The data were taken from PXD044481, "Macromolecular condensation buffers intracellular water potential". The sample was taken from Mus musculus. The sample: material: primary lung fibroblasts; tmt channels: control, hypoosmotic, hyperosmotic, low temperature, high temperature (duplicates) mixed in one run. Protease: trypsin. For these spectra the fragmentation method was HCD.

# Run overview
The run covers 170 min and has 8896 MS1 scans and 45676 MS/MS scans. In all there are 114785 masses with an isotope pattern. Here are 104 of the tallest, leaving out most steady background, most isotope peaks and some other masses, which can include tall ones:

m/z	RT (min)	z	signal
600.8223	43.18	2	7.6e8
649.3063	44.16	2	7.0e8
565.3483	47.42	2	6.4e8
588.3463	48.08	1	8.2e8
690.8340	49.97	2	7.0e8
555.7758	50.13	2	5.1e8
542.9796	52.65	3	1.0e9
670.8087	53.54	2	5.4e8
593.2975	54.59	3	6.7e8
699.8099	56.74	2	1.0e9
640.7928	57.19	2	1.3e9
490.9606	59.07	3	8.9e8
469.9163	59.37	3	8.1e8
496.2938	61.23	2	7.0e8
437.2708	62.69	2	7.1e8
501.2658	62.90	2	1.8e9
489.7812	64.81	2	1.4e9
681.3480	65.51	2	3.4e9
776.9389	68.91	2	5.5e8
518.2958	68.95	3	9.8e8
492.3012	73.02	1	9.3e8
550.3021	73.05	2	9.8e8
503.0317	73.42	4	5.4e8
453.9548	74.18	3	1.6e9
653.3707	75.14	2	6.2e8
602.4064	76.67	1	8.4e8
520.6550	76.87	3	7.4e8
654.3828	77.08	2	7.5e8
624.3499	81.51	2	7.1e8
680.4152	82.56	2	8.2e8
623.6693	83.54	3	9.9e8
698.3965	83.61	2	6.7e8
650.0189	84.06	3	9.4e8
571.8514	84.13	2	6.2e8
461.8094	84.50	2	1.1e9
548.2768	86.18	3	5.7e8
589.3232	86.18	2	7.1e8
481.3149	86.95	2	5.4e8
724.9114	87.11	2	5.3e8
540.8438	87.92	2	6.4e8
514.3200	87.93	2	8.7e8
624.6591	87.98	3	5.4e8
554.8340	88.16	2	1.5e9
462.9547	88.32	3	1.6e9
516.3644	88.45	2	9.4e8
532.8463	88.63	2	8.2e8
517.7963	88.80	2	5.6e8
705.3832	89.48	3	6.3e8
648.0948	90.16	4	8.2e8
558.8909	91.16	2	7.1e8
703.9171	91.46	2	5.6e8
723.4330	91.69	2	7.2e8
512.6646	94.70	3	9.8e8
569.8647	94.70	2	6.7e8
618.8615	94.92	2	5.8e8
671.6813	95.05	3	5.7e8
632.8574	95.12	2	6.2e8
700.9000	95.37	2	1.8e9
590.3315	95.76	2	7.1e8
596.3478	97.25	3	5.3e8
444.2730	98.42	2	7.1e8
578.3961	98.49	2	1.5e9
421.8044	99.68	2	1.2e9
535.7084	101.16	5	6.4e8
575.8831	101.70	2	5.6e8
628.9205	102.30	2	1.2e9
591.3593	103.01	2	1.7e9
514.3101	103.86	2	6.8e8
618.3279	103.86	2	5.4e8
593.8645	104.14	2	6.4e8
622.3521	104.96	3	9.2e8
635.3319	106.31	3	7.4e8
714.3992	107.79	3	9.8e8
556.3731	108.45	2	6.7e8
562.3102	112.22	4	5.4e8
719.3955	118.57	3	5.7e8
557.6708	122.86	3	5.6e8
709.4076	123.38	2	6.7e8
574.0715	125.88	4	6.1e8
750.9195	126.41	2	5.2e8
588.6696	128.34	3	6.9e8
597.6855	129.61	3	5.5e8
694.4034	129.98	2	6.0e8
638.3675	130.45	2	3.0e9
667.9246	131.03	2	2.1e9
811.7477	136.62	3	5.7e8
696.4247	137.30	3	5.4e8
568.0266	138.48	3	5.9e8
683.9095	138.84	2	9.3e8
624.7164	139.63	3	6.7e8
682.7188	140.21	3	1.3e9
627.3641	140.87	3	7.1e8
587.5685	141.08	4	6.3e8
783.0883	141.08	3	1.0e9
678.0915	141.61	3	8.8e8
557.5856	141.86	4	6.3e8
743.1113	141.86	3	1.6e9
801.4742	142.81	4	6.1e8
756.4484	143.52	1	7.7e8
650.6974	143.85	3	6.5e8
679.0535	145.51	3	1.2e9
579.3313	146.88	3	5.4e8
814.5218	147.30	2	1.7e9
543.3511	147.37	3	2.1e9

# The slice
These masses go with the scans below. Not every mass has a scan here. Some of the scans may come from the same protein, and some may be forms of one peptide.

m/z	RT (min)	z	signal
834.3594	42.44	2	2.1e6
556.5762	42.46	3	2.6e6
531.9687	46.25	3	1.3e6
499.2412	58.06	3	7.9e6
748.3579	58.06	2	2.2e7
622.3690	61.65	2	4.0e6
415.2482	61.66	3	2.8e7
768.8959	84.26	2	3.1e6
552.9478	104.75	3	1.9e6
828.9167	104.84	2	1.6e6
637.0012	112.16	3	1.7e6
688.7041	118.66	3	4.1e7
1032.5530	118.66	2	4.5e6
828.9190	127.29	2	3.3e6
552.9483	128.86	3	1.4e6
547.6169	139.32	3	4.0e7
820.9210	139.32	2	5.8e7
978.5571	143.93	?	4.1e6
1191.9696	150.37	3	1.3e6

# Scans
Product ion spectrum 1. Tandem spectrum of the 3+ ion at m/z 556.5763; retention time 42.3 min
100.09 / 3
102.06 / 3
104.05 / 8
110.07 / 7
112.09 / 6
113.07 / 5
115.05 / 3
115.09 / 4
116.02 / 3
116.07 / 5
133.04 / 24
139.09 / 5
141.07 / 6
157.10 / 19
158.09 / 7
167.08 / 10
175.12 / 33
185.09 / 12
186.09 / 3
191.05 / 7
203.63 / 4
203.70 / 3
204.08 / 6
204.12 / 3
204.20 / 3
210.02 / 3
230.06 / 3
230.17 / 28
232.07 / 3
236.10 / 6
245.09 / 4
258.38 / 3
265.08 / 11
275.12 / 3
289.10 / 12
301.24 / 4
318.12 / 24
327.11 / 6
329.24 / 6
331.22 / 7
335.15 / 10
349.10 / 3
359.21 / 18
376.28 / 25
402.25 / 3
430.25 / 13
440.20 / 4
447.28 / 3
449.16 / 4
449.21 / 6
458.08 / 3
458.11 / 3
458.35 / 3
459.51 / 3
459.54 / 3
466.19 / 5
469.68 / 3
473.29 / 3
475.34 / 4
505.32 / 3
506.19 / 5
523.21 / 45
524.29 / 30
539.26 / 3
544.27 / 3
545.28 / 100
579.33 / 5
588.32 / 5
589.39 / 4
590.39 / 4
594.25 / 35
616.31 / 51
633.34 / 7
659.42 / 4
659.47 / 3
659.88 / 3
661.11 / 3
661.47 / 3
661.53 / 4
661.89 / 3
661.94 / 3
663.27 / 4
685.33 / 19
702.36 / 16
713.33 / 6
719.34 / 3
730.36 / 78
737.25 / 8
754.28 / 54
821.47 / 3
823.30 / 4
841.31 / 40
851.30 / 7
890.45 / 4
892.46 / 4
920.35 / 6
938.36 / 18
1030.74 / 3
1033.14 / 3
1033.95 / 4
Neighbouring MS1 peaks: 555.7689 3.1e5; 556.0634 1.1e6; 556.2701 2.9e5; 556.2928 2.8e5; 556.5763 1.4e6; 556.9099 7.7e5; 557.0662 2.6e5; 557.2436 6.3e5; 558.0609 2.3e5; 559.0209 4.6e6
Assigned peaks:
175.12 y1 +R
335.15 y2 +C[Carbamidomethyl]
466.19 y3 +M
523.21 y4 +G
594.25 y5 +A
754.28 y6 +C[Carbamidomethyl]
841.31 y7 +S
938.36 y8 +P
469.68 y8²⁺
359.21 b1 +[TMT6plex]-E
430.25 b2 +A
545.28 b3 +D
616.31 b4 +A
730.36 b5 +N
158.09 y1-NH3
318.12 y2-NH3
449.16 y3-NH3
506.19 y4-NH3
737.25 y6-NH3
823.30 y7-H2O
920.35 y8-H2O
713.33 b5-NH3
331.22 a1
402.25 a2
588.32 a4
702.36 a5
157.10 PS-CO internal
167.08 PS-H2O internal
185.09 PS internal
186.09 AN internal
204.08 C[Carbamidomethyl]A-CO internal
232.07 C[Carbamidomethyl]A internal
289.10 C[Carbamidomethyl]AG internal
349.10 GMC[Carbamidomethyl] internal
102.06 immonium E
104.05 immonium M
112.09 immonium R-NH3
133.04 immonium C(cam)
230.17 cleaved tag
Sequences that fit:
#1 [TMT6plex]-EADANPSC[Carbamidomethyl]AGMC[Carbamidomethyl]R (0.99)

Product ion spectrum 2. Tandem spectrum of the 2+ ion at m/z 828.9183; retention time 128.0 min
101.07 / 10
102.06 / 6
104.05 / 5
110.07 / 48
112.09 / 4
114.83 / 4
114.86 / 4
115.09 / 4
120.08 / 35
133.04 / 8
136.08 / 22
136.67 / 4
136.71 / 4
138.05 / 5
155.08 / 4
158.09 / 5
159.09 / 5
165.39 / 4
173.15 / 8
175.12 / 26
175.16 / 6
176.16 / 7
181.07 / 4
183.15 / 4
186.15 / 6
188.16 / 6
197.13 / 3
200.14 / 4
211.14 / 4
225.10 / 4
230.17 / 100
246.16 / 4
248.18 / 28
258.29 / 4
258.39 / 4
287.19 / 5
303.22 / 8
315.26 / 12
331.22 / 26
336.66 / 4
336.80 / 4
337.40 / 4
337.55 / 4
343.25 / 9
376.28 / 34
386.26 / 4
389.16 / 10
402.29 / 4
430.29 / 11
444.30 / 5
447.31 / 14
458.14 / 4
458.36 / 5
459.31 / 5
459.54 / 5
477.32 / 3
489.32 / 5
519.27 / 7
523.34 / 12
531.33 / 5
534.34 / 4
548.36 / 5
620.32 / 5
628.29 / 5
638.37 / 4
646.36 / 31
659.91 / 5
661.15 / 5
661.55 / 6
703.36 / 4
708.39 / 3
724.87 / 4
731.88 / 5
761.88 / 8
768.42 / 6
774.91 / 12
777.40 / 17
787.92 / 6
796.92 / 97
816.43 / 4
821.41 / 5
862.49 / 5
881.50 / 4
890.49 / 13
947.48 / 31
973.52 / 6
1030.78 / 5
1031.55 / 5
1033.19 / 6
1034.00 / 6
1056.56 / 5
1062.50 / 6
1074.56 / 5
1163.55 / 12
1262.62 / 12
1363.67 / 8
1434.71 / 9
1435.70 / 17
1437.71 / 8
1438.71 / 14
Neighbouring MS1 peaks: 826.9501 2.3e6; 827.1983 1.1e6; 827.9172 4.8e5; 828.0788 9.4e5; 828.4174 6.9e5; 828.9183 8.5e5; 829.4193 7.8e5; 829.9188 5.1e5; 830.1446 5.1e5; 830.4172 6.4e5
Assigned peaks:
175.12 y1 +R
246.16 y2 +A
519.27 y4 +IC[Carbamidomethyl]
620.32 y5 +T
331.22 b1 +[TMT6plex]-T
430.29 b2 +V
531.33 b3 +T
646.36 b4 +D
777.40 b5 +M
890.49 b6 +L
158.09 y1-NH3
389.16 y3-NH3
703.36 y6-CH4SO
816.43 y7-CH4SO
947.48 y8-CH4SO
1062.50 y9-CH4SO
1163.55 y10-CH4SO
1262.62 y11-CH4SO
973.52 b7-CH4SO
1074.56 b8-CH4SO
303.22 a1
402.29 a2
862.49 a6
796.92 prec-CH4SO²⁺
104.05 immonium M
112.09 immonium R-NH3
133.04 immonium C(cam)
230.17 cleaved tag
Sequences that fit:
#1 [TMT6plex]-TVTDMLM[Oxidation]TIC[Carbamidomethyl]AR (0.99)

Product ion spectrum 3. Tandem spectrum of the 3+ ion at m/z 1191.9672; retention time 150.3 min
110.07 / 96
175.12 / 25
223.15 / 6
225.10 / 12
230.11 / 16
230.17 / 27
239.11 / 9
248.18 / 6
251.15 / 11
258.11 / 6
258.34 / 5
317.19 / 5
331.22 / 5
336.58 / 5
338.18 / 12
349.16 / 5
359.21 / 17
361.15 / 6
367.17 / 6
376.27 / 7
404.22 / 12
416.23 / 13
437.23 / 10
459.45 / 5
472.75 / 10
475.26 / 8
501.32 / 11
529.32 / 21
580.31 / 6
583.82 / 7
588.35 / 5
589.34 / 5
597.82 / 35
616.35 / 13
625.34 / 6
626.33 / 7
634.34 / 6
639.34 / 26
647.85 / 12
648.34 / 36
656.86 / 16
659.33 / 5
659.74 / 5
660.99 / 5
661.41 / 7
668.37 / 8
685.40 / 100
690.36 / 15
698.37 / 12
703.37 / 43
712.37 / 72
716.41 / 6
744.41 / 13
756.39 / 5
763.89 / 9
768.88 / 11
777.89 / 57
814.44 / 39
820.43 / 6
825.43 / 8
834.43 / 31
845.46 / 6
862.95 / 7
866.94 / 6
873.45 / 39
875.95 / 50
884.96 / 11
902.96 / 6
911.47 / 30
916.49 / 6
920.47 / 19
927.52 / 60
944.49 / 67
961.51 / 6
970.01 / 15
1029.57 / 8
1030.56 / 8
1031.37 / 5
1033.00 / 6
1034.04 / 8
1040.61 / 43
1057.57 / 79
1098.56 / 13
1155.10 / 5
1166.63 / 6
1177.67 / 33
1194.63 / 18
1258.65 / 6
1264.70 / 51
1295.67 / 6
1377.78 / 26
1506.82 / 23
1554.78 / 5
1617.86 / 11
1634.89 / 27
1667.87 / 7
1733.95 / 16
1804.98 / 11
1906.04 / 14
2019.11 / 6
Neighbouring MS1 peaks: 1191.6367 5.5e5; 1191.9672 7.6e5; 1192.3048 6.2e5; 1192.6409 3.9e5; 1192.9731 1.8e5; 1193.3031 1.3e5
Assigned peaks:
175.12 y1 +R
317.19 y3 +AA
404.22 y4 +S
475.26 y5 +A
588.35 y6 +L
685.40 y7 +P
814.44 y8 +E
927.52 y9 +I
1040.61 y10 +L
1177.67 y11 +H
589.34 y11²⁺
1264.70 y12 +S
1377.78 y13 +I
1506.82 y14 +E
1634.89 y15 +Q
1733.95 y16 +V
1804.98 y17 +A
1906.04 y18 +T
2019.11 y19 +L
359.21 b1 +[TMT6plex]-E
416.23 b2 +G
529.32 b3 +I
616.35 b4 +S
744.41 b5 +Q
873.45 b6 +E
944.49 b7 +A
1057.57 b8 +L
1194.63 b9 +H
597.82 b9²⁺
1295.67 b10 +T
648.34 b10²⁺
712.37 b11²⁺ +Q
1554.78 b12 +M
777.89 b12²⁺
1667.87 b13 +L
834.43 b13²⁺
884.96 b14²⁺ +T
920.47 b15²⁺ +A
970.01 b16²⁺ +V
1034.04 b17²⁺ +Q
1098.56 b18²⁺ +E
1155.10 b19²⁺ +I
668.37 y7-NH3
1617.86 y15-NH3
639.34 b10-H2O²⁺
703.37 b11-H2O²⁺
768.88 b12-H2O²⁺
825.43 b13-H2O²⁺
875.95 b14-H2O²⁺
911.47 b15-H2O²⁺
961.51 b16-NH3²⁺
331.22 a1
501.32 a3
716.41 a5
845.46 a6
916.49 a7
1029.57 a8
1166.63 a9
223.15 LH-CO internal
225.10 SH internal
230.11 TQ internal
239.11 HT internal
251.15 LH internal
258.11 QE internal
338.18 ISH internal
349.16 HTQ-H2O internal
361.15 TQM internal
367.17 HTQ internal
110.07 immonium H
230.17 cleaved tag
Sequences that fit:
#1 [TMT6plex]-EGISQEALHTQMLTAVQEISHLIEPLASAAR as its M+1 isotope (0.99)

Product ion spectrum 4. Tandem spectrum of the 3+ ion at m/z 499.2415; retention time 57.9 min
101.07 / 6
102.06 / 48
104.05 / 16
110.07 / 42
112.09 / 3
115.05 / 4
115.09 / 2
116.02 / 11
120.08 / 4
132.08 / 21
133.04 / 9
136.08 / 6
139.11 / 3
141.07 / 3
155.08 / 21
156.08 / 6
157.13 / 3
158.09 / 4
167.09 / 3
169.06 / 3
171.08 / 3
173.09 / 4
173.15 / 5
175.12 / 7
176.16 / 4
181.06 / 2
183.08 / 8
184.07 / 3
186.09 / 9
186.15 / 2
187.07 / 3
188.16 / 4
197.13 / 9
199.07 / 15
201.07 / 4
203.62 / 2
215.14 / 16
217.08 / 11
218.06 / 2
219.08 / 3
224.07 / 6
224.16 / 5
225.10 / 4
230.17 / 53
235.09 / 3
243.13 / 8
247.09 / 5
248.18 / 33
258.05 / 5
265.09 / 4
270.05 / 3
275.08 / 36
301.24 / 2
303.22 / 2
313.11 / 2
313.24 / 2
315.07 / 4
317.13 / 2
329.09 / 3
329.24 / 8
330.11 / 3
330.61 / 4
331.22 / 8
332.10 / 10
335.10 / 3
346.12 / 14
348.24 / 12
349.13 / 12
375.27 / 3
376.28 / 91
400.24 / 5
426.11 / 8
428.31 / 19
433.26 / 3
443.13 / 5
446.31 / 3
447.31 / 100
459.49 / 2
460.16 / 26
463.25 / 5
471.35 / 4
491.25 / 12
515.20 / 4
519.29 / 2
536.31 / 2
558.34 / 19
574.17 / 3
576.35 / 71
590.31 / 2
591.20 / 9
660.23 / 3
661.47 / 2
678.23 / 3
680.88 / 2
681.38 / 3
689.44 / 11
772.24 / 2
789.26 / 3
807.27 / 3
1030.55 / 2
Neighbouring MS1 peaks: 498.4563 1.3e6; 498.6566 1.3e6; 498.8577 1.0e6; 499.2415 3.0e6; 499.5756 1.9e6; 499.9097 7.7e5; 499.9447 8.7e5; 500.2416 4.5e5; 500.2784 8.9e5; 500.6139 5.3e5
Assigned peaks:
376.28 y1 +K[TMT6plex]
447.31 y2 +A
224.16 y2²⁺
576.35 y3 +E
689.44 y4 +I
275.08 b2 +NC[Carbamidomethyl]
332.10 b3 +G
460.16 b4 +Q
591.20 b5 +M
678.23 b6 +S
807.27 b7 +E
558.34 y3-H2O
258.05 b2-NH3
315.07 b3-NH3
443.13 b4-NH3
574.17 b5-NH3
660.23 b6-H2O
789.26 b7-H2O
247.09 a2
158.09 GQ-CO internal
186.09 GQ internal
199.07 SE-H2O internal
201.07 MS-H2O internal
215.14 EI-CO internal
217.08 SE internal
218.06 C[Carbamidomethyl]G internal
219.08 MS internal
243.13 EI internal
317.13 GQM internal
346.12 C[Carbamidomethyl]GQ internal
101.07 immonium Q
102.06 immonium E
104.05 immonium M
133.04 immonium C(cam)
230.17 cleaved tag
Sequences that fit:
#1 NC[Carbamidomethyl]GQMSEIEAK[TMT6plex] (0.99)

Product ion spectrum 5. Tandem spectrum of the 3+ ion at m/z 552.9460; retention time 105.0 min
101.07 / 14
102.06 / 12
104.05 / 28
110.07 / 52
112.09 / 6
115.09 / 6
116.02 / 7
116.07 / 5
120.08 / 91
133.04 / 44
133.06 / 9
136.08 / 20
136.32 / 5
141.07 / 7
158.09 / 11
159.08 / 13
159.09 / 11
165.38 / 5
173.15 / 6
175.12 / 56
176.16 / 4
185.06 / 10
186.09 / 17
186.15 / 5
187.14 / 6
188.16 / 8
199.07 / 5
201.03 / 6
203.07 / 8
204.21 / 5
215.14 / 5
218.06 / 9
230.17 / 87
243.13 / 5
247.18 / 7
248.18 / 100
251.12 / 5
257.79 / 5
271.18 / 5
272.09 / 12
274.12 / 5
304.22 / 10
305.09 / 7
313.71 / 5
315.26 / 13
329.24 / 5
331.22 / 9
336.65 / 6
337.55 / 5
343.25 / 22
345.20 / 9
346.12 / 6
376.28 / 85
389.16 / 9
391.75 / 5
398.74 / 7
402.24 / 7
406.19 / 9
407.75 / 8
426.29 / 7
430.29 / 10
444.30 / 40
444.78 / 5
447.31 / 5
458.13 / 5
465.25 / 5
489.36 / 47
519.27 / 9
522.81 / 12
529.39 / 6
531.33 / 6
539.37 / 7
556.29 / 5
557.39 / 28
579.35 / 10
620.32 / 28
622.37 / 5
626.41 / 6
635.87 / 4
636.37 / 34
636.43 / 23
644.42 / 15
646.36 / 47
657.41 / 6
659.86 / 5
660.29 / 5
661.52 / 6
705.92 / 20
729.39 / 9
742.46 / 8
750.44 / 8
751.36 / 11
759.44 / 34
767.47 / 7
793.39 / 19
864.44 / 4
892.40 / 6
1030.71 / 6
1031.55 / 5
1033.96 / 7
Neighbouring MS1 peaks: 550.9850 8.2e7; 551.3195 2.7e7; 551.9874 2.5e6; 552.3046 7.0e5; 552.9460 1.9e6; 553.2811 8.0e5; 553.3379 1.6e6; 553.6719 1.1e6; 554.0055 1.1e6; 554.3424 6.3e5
Same neutral mass as scan 2, in a different charge state, but 23 min earlier. A modification may sit on another residue here, which would move the fragments between the two sites. Shared peaks include that scan's b1, b2, b3, b4, y1, y4 and y5.
Assigned peaks:
175.12 y1 +R
406.19 y3 +C[Carbamidomethyl]A
519.27 y4 +I
620.32 y5 +T
751.36 y6 +M
864.44 y7 +L
331.22 b1 +[TMT6plex]-T
430.29 b2 +V
531.33 b3 +T
646.36 b4 +D
793.39 b5 +M[Oxidation]
158.09 y1-NH3
389.16 y3-NH3
729.39 b5-CH4SO
104.05 immonium M
112.09 immonium R-NH3
133.04 immonium C(cam)
230.17 cleaved tag
Sequences that fit:
#1 [TMT6plex]-TVTDM[Oxidation]LMTIC[Carbamidomethyl]AR (0.99)

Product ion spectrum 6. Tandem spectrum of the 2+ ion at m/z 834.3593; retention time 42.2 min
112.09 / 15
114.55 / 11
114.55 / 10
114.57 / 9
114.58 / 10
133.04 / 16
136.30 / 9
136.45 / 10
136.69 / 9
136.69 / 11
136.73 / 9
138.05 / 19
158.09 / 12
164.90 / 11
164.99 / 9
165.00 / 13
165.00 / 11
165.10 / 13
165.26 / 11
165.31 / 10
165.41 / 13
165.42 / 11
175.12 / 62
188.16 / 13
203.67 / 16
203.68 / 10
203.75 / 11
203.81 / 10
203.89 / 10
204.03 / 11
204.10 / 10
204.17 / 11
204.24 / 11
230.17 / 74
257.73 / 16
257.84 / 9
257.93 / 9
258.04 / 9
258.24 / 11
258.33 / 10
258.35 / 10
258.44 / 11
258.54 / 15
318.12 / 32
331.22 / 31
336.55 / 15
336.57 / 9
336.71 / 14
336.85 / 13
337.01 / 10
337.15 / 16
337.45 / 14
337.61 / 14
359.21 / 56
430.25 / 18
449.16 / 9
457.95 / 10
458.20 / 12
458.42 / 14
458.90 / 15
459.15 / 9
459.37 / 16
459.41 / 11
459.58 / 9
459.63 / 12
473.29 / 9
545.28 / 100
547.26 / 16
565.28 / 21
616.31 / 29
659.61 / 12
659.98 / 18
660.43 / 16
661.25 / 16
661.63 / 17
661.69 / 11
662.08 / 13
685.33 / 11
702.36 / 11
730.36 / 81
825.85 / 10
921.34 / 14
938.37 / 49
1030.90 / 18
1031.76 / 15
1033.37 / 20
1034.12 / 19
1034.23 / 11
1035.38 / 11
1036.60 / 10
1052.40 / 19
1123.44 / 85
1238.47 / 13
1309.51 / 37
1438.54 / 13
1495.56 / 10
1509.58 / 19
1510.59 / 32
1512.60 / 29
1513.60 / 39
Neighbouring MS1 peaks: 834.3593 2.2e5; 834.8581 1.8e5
Same neutral mass as scan 1, in a different charge state and at about the same time. The peaks in common include scan 1's b1, b2, b3, b4, b5, y1 and y8.
Assigned peaks:
175.12 y1 +R
938.37 y8
1052.40 y9 +N
1123.44 y10 +A
1238.47 y11 +D
1309.51 y12 +A
359.21 b1 +[TMT6plex]-E
430.25 b2 +A
545.28 b3 +D
616.31 b4 +A
730.36 b5 +N
158.09 y1-NH3
318.12 y2-NH3
449.16 y3-NH3
921.34 y8-NH3
1035.38 y9-NH3
331.22 a1
702.36 a5
825.85 prec-NH3²⁺
112.09 immonium R-NH3
133.04 immonium C(cam)
230.17 cleaved tag
Sequences that fit:
#1 [TMT6plex]-EADANPSC[Carbamidomethyl]AGMC[Carbamidomethyl]R (0.99)

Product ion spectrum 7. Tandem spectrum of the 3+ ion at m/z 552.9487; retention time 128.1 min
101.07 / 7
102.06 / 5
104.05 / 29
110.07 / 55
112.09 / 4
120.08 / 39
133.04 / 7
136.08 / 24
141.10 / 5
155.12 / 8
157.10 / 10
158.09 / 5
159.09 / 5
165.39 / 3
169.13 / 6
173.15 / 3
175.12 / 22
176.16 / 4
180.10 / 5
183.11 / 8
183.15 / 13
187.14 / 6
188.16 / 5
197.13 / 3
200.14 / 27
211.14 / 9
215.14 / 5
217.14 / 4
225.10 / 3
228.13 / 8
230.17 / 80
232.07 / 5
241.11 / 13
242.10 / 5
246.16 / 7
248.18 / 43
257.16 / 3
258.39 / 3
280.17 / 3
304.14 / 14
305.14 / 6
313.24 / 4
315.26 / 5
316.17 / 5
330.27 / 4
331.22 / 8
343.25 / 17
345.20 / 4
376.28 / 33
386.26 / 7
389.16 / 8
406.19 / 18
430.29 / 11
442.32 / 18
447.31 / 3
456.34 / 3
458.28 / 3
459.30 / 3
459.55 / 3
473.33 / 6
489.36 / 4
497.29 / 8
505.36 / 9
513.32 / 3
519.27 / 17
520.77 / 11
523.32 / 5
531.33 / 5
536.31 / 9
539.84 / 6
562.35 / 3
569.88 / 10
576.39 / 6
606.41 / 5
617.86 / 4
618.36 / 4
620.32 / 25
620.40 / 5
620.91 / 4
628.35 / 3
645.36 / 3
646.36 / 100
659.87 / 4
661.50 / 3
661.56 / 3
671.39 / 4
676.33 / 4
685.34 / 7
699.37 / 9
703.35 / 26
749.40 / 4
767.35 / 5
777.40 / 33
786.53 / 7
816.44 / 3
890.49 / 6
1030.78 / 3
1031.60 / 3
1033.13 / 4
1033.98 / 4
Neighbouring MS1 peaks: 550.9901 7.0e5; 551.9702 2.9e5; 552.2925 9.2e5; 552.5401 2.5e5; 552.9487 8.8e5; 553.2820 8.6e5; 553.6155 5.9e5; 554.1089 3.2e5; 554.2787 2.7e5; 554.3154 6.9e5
The same neutral mass as scan 2, in a different charge state and at about the same time. Recurring here: scan 2's b3, b4, b5, b6, y1, y2, y4 and y5.
Assigned peaks:
175.12 y1 +R
246.16 y2 +A
406.19 y3 +C[Carbamidomethyl]
519.27 y4 +I
620.32 y5 +T
767.35 y6 +M[Oxidation]
331.22 b1 +[TMT6plex]-T
430.29 b2 +V
531.33 b3 +T
646.36 b4 +D
777.40 b5 +M
890.49 b6 +L
158.09 y1-NH3
389.16 y3-NH3
703.35 y6-CH4SO
816.44 y7-CH4SO
513.32 b3-H2O
628.35 b4-H2O
618.36 a4
749.40 a5
104.05 immonium M
112.09 immonium R-NH3
133.04 immonium C(cam)
230.17 cleaved tag
Sequences that fit:
#1 [TMT6plex]-TVTDMLM[Oxidation]TIC[Carbamidomethyl]AR (0.99)

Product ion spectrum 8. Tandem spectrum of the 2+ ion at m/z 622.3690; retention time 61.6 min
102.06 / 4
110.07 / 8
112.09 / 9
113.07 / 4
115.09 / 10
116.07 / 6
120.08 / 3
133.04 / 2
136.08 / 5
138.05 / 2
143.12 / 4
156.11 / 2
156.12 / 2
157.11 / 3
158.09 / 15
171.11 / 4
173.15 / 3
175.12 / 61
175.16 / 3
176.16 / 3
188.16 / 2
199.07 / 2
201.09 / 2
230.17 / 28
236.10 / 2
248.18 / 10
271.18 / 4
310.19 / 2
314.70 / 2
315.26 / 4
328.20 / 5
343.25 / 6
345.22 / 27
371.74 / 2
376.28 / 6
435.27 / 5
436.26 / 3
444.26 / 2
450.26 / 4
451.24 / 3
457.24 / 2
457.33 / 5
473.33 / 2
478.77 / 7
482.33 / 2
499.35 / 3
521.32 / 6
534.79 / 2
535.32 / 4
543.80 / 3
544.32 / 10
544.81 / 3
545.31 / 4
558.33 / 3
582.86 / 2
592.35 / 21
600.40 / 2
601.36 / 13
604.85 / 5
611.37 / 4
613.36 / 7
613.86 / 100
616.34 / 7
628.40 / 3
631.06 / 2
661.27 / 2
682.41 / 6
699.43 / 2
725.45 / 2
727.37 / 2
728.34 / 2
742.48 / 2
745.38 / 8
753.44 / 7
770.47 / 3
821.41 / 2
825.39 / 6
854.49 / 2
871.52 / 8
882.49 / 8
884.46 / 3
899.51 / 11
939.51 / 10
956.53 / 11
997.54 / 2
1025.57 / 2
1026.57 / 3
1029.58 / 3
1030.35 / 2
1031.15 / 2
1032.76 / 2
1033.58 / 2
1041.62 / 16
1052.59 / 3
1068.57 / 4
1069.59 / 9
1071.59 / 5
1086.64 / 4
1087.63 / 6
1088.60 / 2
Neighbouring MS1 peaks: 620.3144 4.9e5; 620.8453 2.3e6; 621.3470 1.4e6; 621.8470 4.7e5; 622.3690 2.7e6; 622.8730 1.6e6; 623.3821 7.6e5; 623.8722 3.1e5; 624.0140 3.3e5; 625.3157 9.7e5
Assigned peaks:
175.12 y1 +R
345.22 y3 +GL
545.31 y5 +AE
616.34 y6 +A
745.38 y7 +E
451.24 y8²⁺ +R
343.25 b1 +[TMT6plex]-L
499.35 b2 +R
628.40 b3 +E
699.43 b4 +A
770.47 b5 +A
899.51 b6 +E
450.26 b6²⁺
956.53 b7 +G
478.77 b7²⁺
535.32 b8²⁺ +L
157.11 y1-H2O
158.09 y1-NH3
271.18 y2-NH3
328.20 y3-NH3
457.24 y4-NH3
727.37 y7-H2O
884.46 y8-NH3
482.33 b2-NH3
611.37 b3-NH3
682.41 b4-NH3
753.44 b5-NH3
882.49 b6-NH3
939.51 b7-NH3
1052.59 b8-NH3
315.26 a1
600.40 a3
742.48 a5
871.52 a6
613.36 prec-H2O²⁺
613.86 prec-NH3²⁺
143.12 GL-CO internal
171.11 GL internal
201.09 EA internal
102.06 immonium E
112.09 immonium R-NH3
230.17 cleaved tag
Sequences that fit:
#1 [TMT6plex]-LREAAEGLR (0.99)

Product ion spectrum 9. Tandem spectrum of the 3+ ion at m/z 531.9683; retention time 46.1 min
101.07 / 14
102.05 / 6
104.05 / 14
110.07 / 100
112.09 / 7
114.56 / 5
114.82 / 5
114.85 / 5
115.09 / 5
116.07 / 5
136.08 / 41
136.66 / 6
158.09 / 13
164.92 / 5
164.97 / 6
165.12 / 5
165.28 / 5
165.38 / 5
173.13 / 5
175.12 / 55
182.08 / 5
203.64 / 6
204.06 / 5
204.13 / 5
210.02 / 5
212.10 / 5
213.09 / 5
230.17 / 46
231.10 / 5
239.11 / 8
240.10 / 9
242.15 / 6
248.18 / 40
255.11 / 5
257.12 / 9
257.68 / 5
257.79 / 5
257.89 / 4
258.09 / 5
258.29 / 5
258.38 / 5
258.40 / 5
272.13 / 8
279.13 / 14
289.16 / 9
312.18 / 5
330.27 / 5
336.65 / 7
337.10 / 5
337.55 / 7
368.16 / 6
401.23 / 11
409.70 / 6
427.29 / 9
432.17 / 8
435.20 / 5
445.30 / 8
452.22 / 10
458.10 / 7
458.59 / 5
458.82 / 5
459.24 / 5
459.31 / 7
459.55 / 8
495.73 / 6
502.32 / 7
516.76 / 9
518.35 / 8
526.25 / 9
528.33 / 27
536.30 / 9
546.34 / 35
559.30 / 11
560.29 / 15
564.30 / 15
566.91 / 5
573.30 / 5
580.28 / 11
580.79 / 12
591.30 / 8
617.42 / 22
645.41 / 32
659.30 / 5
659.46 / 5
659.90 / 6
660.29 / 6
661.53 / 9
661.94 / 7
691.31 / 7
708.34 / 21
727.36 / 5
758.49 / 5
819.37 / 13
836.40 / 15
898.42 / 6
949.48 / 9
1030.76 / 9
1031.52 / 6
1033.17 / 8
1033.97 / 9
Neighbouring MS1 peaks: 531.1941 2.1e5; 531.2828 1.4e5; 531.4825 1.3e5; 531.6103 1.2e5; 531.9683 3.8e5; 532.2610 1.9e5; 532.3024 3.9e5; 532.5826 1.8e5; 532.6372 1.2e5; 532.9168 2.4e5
Assigned peaks:
175.12 y1 +R
289.16 y2 +N
452.22 y3 +Y
580.28 y4 +Q
708.34 y5 +Q
836.40 y6 +Q
949.48 y7 +L
445.30 b2 +K[TMT6plex]S
546.34 b3 +T
645.41 b4 +V
758.49 b5 +L
158.09 y1-NH3
272.13 y2-NH3
435.20 y3-NH3
691.31 y5-NH3
819.37 y6-NH3
1031.52 y8-NH3
427.29 b2-H2O
528.33 b3-H2O
330.27 a1
518.35 a3
617.42 a4
101.07 immonium Q
112.09 immonium R-NH3
136.08 immonium Y
230.17 cleaved tag
Sequences that fit:
#1 K[TMT6plex]STVLQQQYNR (0.90)
#2 [TMT6plex]-KSTVLQQQYNR (0.10)
Too few site-determining ions to place the modification firmly.

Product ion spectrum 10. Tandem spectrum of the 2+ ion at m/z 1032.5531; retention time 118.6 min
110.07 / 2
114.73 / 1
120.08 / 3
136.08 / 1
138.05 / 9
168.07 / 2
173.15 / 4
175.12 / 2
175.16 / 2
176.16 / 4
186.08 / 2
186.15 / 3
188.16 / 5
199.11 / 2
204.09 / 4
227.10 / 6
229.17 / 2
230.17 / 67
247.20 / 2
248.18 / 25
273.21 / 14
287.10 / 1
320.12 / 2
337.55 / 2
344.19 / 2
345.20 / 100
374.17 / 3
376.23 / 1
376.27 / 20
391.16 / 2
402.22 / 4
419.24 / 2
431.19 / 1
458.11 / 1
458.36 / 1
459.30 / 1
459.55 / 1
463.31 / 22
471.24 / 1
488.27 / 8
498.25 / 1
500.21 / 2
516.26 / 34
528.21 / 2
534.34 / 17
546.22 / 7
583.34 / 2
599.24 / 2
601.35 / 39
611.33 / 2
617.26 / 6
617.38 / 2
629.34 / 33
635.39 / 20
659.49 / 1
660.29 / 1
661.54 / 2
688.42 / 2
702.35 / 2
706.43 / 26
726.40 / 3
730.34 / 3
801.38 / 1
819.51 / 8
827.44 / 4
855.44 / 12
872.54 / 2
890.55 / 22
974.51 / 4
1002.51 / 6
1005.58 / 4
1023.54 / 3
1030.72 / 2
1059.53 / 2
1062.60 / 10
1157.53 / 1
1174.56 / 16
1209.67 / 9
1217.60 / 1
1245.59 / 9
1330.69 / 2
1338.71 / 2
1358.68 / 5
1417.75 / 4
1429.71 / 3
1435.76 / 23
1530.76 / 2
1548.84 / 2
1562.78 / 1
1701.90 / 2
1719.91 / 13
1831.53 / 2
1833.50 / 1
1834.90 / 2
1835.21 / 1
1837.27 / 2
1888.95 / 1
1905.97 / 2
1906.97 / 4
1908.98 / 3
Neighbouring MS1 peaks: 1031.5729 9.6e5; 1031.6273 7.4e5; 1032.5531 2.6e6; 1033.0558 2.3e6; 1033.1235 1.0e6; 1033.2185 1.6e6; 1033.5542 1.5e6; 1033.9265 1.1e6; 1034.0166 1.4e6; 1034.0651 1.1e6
Assigned peaks:
376.27 y1 +K[TMT6plex]
463.31 y2 +S
534.34 y3 +A
635.39 y4 +T
706.43 y5 +A
819.51 y6 +I
890.55 y7 +A
1005.58 y8 +D
1062.60 y9 +G
1209.67 y10 +F
1338.71 y11 +E
1435.76 y12 +P
1548.84 y13 +L
1719.91 y15 +GN
345.20 b1 +[TMT6plex]-N[Deamidated]
402.22 b2 +G
516.26 b3 +N
629.34 b4 +L
726.40 b5 +P
855.44 b6 +E
1002.51 b7 +F
1059.53 b8 +G
1174.56 b9 +D
1245.59 b10 +A
1358.68 b11 +I
1429.71 b12 +A
1530.76 b13 +T
617.38 y4-H2O
688.42 y5-H2O
872.54 y7-H2O
1417.75 y12-H2O
1701.90 y15-H2O
498.25 b3-H2O
611.33 b4-H2O
1157.53 b9-NH3
488.27 a3
601.35 a4
827.44 a6
974.51 a7
1217.60 a10
1330.69 a11
1023.54 prec-H2O²⁺
199.11 PE-CO internal
227.10 PE internal
320.12 FGD internal
374.17 PEF internal
391.16 FGDA internal
431.19 PEFG internal
546.22 PEFGD internal
617.26 PEFGDA internal
120.08 immonium F
230.17 cleaved tag
Sequences that fit:
#1 [TMT6plex]-N[Deamidated]GNLPEFGDAIATASK[TMT6plex] (0.99)

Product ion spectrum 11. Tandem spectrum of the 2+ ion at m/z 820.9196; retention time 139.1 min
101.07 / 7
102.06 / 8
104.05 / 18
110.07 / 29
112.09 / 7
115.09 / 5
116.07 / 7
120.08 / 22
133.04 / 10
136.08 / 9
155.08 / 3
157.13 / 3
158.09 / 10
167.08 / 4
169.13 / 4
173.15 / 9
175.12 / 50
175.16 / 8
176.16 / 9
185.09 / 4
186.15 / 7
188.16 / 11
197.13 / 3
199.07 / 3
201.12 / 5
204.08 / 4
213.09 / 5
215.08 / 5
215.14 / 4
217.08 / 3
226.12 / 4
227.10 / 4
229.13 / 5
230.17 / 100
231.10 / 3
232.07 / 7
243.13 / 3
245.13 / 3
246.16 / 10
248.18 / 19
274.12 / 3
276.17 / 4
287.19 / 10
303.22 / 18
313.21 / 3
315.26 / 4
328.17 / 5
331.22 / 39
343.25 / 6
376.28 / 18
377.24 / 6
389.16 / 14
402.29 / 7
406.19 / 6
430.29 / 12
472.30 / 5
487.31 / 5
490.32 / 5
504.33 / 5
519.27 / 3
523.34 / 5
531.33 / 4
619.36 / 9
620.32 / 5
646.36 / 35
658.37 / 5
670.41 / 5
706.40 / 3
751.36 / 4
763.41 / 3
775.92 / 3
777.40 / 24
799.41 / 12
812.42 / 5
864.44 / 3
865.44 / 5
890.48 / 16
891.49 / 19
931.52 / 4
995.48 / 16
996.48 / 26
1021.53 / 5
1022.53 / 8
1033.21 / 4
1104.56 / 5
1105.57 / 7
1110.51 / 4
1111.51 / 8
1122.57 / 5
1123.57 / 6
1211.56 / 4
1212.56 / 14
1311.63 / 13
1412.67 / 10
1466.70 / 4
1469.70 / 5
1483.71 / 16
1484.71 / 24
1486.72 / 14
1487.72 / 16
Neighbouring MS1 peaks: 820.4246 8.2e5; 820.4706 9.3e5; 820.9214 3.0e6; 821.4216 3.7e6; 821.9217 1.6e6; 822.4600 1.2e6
Relative to scan 5, this peptide measures about 15.99 Da lighter. Shared peaks include scan 5's b3, b4, y1, y3, y4, y5, y6 and y7. Shifted by that mass: that scan's b5 to 777.40.
Assigned peaks:
175.12 y1 +R
246.16 y2 +A
406.19 y3 +C[Carbamidomethyl]
519.27 y4 +I
620.32 y5 +T
751.36 y6 +M
864.44 y7 +L
995.48 y8 +M
1110.51 y9 +D
1211.56 y10 +T
331.22 b1 +[TMT6plex]-T
430.29 b2 +V
531.33 b3 +T
646.36 b4 +D
777.40 b5 +M
890.48 b6 +L
1021.53 b7 +M
1122.57 b8 +T
158.09 y1-NH3
229.13 y2-NH3
389.16 y3-NH3
1104.56 b8-H2O
303.22 a1
402.29 a2
104.05 immonium M
112.09 immonium R-NH3
133.04 immonium C(cam)
230.17 cleaved tag
1123.57 b8 iso1
Sequences that fit:
#1 [TMT6plex]-TVTDMLMTIC[Carbamidomethyl]AR (0.99)

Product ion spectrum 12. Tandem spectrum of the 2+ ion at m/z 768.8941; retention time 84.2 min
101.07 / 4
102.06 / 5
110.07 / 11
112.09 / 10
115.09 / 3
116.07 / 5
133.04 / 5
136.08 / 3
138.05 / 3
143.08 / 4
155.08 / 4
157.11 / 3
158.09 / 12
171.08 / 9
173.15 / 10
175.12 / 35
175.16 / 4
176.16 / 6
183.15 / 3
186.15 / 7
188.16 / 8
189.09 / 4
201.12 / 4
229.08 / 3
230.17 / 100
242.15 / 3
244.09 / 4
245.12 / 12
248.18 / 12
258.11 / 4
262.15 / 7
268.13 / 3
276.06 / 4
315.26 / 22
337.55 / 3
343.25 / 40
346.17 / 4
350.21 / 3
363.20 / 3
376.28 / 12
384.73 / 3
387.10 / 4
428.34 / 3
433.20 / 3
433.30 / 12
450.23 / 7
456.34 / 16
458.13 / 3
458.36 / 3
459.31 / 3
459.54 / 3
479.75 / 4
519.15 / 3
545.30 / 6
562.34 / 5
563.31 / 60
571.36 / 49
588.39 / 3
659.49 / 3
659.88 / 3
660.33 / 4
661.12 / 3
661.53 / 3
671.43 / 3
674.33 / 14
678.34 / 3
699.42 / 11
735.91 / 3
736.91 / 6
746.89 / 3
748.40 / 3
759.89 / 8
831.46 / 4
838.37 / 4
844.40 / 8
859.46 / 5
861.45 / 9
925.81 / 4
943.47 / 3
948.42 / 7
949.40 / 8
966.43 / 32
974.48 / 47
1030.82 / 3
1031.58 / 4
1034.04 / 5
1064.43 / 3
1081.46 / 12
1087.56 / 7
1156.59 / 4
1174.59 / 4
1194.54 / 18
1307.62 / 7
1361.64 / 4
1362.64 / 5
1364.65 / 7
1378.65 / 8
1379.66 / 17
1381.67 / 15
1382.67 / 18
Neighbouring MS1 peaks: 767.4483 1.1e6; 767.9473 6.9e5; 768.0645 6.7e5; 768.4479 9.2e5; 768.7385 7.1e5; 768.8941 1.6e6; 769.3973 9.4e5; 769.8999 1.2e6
Assigned peaks:
175.12 y1 +R
262.15 y2 +S
363.20 y3 +T
450.23 y4 +S
563.31 y5 +L
678.34 y6 +D
838.37 y7 +C[Carbamidomethyl]
966.43 y8 +Q
1081.46 y9 +D
1194.54 y10 +L
343.25 b1 +[TMT6plex]-L
456.34 b2 +L
571.36 b3 +D
699.42 b4 +Q
859.46 b5 +C[Carbamidomethyl]
974.48 b6 +D
1087.56 b7 +L
1174.59 b8 +S
157.11 y1-H2O
158.09 y1-NH3
245.12 y2-NH3
346.17 y3-NH3
433.20 y4-NH3
545.30 y5-H2O
660.33 y6-H2O
948.42 y8-H2O
949.40 y8-NH3
1064.43 y9-NH3
1156.59 b8-H2O
315.26 a1
428.34 a2
671.43 a4
831.46 a5
759.89 prec-H2O²⁺
171.08 ST-H2O internal
189.09 ST internal
201.12 LS internal
244.09 DQ internal
276.06 C[Carbamidomethyl]D internal
519.15 DQC[Carbamidomethyl]D internal
101.07 immonium Q
112.09 immonium R-NH3
133.04 immonium C(cam)
230.17 cleaved tag
Sequences that fit:
#1 [TMT6plex]-LLDQC[Carbamidomethyl]DLSTSR (0.99)

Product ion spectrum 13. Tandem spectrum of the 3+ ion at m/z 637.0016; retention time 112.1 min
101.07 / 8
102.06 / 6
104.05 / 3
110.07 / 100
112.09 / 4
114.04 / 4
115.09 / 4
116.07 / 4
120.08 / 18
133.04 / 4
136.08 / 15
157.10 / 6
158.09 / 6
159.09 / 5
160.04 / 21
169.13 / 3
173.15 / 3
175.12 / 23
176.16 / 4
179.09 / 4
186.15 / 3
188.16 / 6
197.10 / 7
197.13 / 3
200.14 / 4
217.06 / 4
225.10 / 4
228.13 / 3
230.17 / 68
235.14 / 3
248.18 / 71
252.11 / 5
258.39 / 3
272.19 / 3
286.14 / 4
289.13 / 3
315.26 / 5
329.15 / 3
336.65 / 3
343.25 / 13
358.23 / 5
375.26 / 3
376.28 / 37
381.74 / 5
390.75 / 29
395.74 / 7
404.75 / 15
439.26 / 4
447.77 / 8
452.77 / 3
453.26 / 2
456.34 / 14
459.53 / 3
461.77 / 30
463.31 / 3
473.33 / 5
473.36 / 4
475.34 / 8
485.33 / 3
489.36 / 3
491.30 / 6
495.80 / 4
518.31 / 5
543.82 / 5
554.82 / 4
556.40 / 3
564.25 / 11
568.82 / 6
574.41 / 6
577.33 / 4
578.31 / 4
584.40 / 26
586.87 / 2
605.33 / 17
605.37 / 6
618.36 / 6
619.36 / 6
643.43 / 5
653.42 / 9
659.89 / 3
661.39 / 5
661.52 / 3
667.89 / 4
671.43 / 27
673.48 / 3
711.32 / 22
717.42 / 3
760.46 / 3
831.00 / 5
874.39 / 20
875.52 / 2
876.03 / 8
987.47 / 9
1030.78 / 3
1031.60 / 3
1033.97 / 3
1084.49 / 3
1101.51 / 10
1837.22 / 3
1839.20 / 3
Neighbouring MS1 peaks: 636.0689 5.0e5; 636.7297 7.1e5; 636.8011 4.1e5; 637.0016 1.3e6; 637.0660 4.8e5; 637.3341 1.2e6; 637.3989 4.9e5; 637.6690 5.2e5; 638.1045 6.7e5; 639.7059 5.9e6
Assigned peaks:
175.12 y1 +R
564.25 y5
711.32 y6 +F
874.39 y7 +Y
987.47 y8 +L
1101.51 y9 +N
343.25 b1 +[TMT6plex]-L
456.34 b2 +L
584.40 b3 +Q
671.43 b4 +S
404.75 b5²⁺ +H
461.77 b6²⁺ +N
518.31 b7²⁺ +L
158.09 y1-NH3
289.13 y2-NH3
1084.49 y9-NH3
653.42 b4-H2O
395.74 b5-H2O²⁺
452.77 b6-H2O²⁺
453.26 b6-NH3²⁺
315.26 a1
556.40 a3
643.43 a4
197.10 SH-CO internal
200.14 NL-CO internal
225.10 SH internal
228.13 NL internal
252.11 HN internal
101.07 immonium Q
104.05 immonium M
110.07 immonium H
112.09 immonium R-NH3
120.08 immonium F
136.08 immonium Y
230.17 cleaved tag
Sequences that fit:
#1 [TMT6plex]-LLQSHNLYFGSNMR (0.99)

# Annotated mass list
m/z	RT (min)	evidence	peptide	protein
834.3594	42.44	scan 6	[TMT6plex]-EADANPSC[Carbamidomethyl]AGMC[Carbamidomethyl]R	Nup85
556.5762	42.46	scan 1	[TMT6plex]-EADANPSC[Carbamidomethyl]AGMC[Carbamidomethyl]R	Nup85
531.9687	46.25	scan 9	K[TMT6plex]STVLQQQYNR (site uncertain)	Tln1
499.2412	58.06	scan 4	NC[Carbamidomethyl]GQMSEIEAK[TMT6plex]	Tln1
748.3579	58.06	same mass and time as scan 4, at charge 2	NC[Carbamidomethyl]GQMSEIEAK[TMT6plex]	Tln1
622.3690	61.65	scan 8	[TMT6plex]-LREAAEGLR	Tln1 (or a close relative)
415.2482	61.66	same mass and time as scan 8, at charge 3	[TMT6plex]-LREAAEGLR	Tln1 (or a close relative)
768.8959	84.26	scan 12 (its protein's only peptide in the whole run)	[TMT6plex]-LLDQC[Carbamidomethyl]DLSTSR	Kctd3 (rests on one peptide)
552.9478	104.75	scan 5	[TMT6plex]-TVTDM[Oxidation]LMTIC[Carbamidomethyl]AR	Tln1
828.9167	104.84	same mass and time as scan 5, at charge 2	[TMT6plex]-TVTDM[Oxidation]LMTIC[Carbamidomethyl]AR	Tln1
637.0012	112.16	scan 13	[TMT6plex]-LLQSHNLYFGSNMR	Nup85
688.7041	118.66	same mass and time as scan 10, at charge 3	[TMT6plex]-N[Deamidated]GNLPEFGDAIATASK[TMT6plex]	Tln1
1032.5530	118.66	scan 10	[TMT6plex]-N[Deamidated]GNLPEFGDAIATASK[TMT6plex]	Tln1
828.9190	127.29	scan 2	[TMT6plex]-TVTDMLM[Oxidation]TIC[Carbamidomethyl]AR	Tln1
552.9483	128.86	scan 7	[TMT6plex]-TVTDMLM[Oxidation]TIC[Carbamidomethyl]AR	Tln1
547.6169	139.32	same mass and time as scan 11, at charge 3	[TMT6plex]-TVTDMLMTIC[Carbamidomethyl]AR	Tln1
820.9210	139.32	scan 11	[TMT6plex]-TVTDMLMTIC[Carbamidomethyl]AR	Tln1
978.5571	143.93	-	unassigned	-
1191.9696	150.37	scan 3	[TMT6plex]-EGISQEALHTQMLTAVQEISHLIEPLASAAR as its M+1 isotope	Tln1

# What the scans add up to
- Scans 1, 6 and 13: 2 peptides of Nuclear pore complex protein Nup85 (Nup85, Q8R480). These scans cover residues 219-231 and 386-399 of its 656 residues.
- Scans 2, 3, 4, 5, 7, 8, 9, 10 and 11: 6 peptides of Talin-1 (Tln1, P26039). These scans cover residues 107-118, 285-295, 428-438, 890-898, 1416-1431 and 1691-1721 of its 2541 residues. 1 of the peptides could also come from a close relative.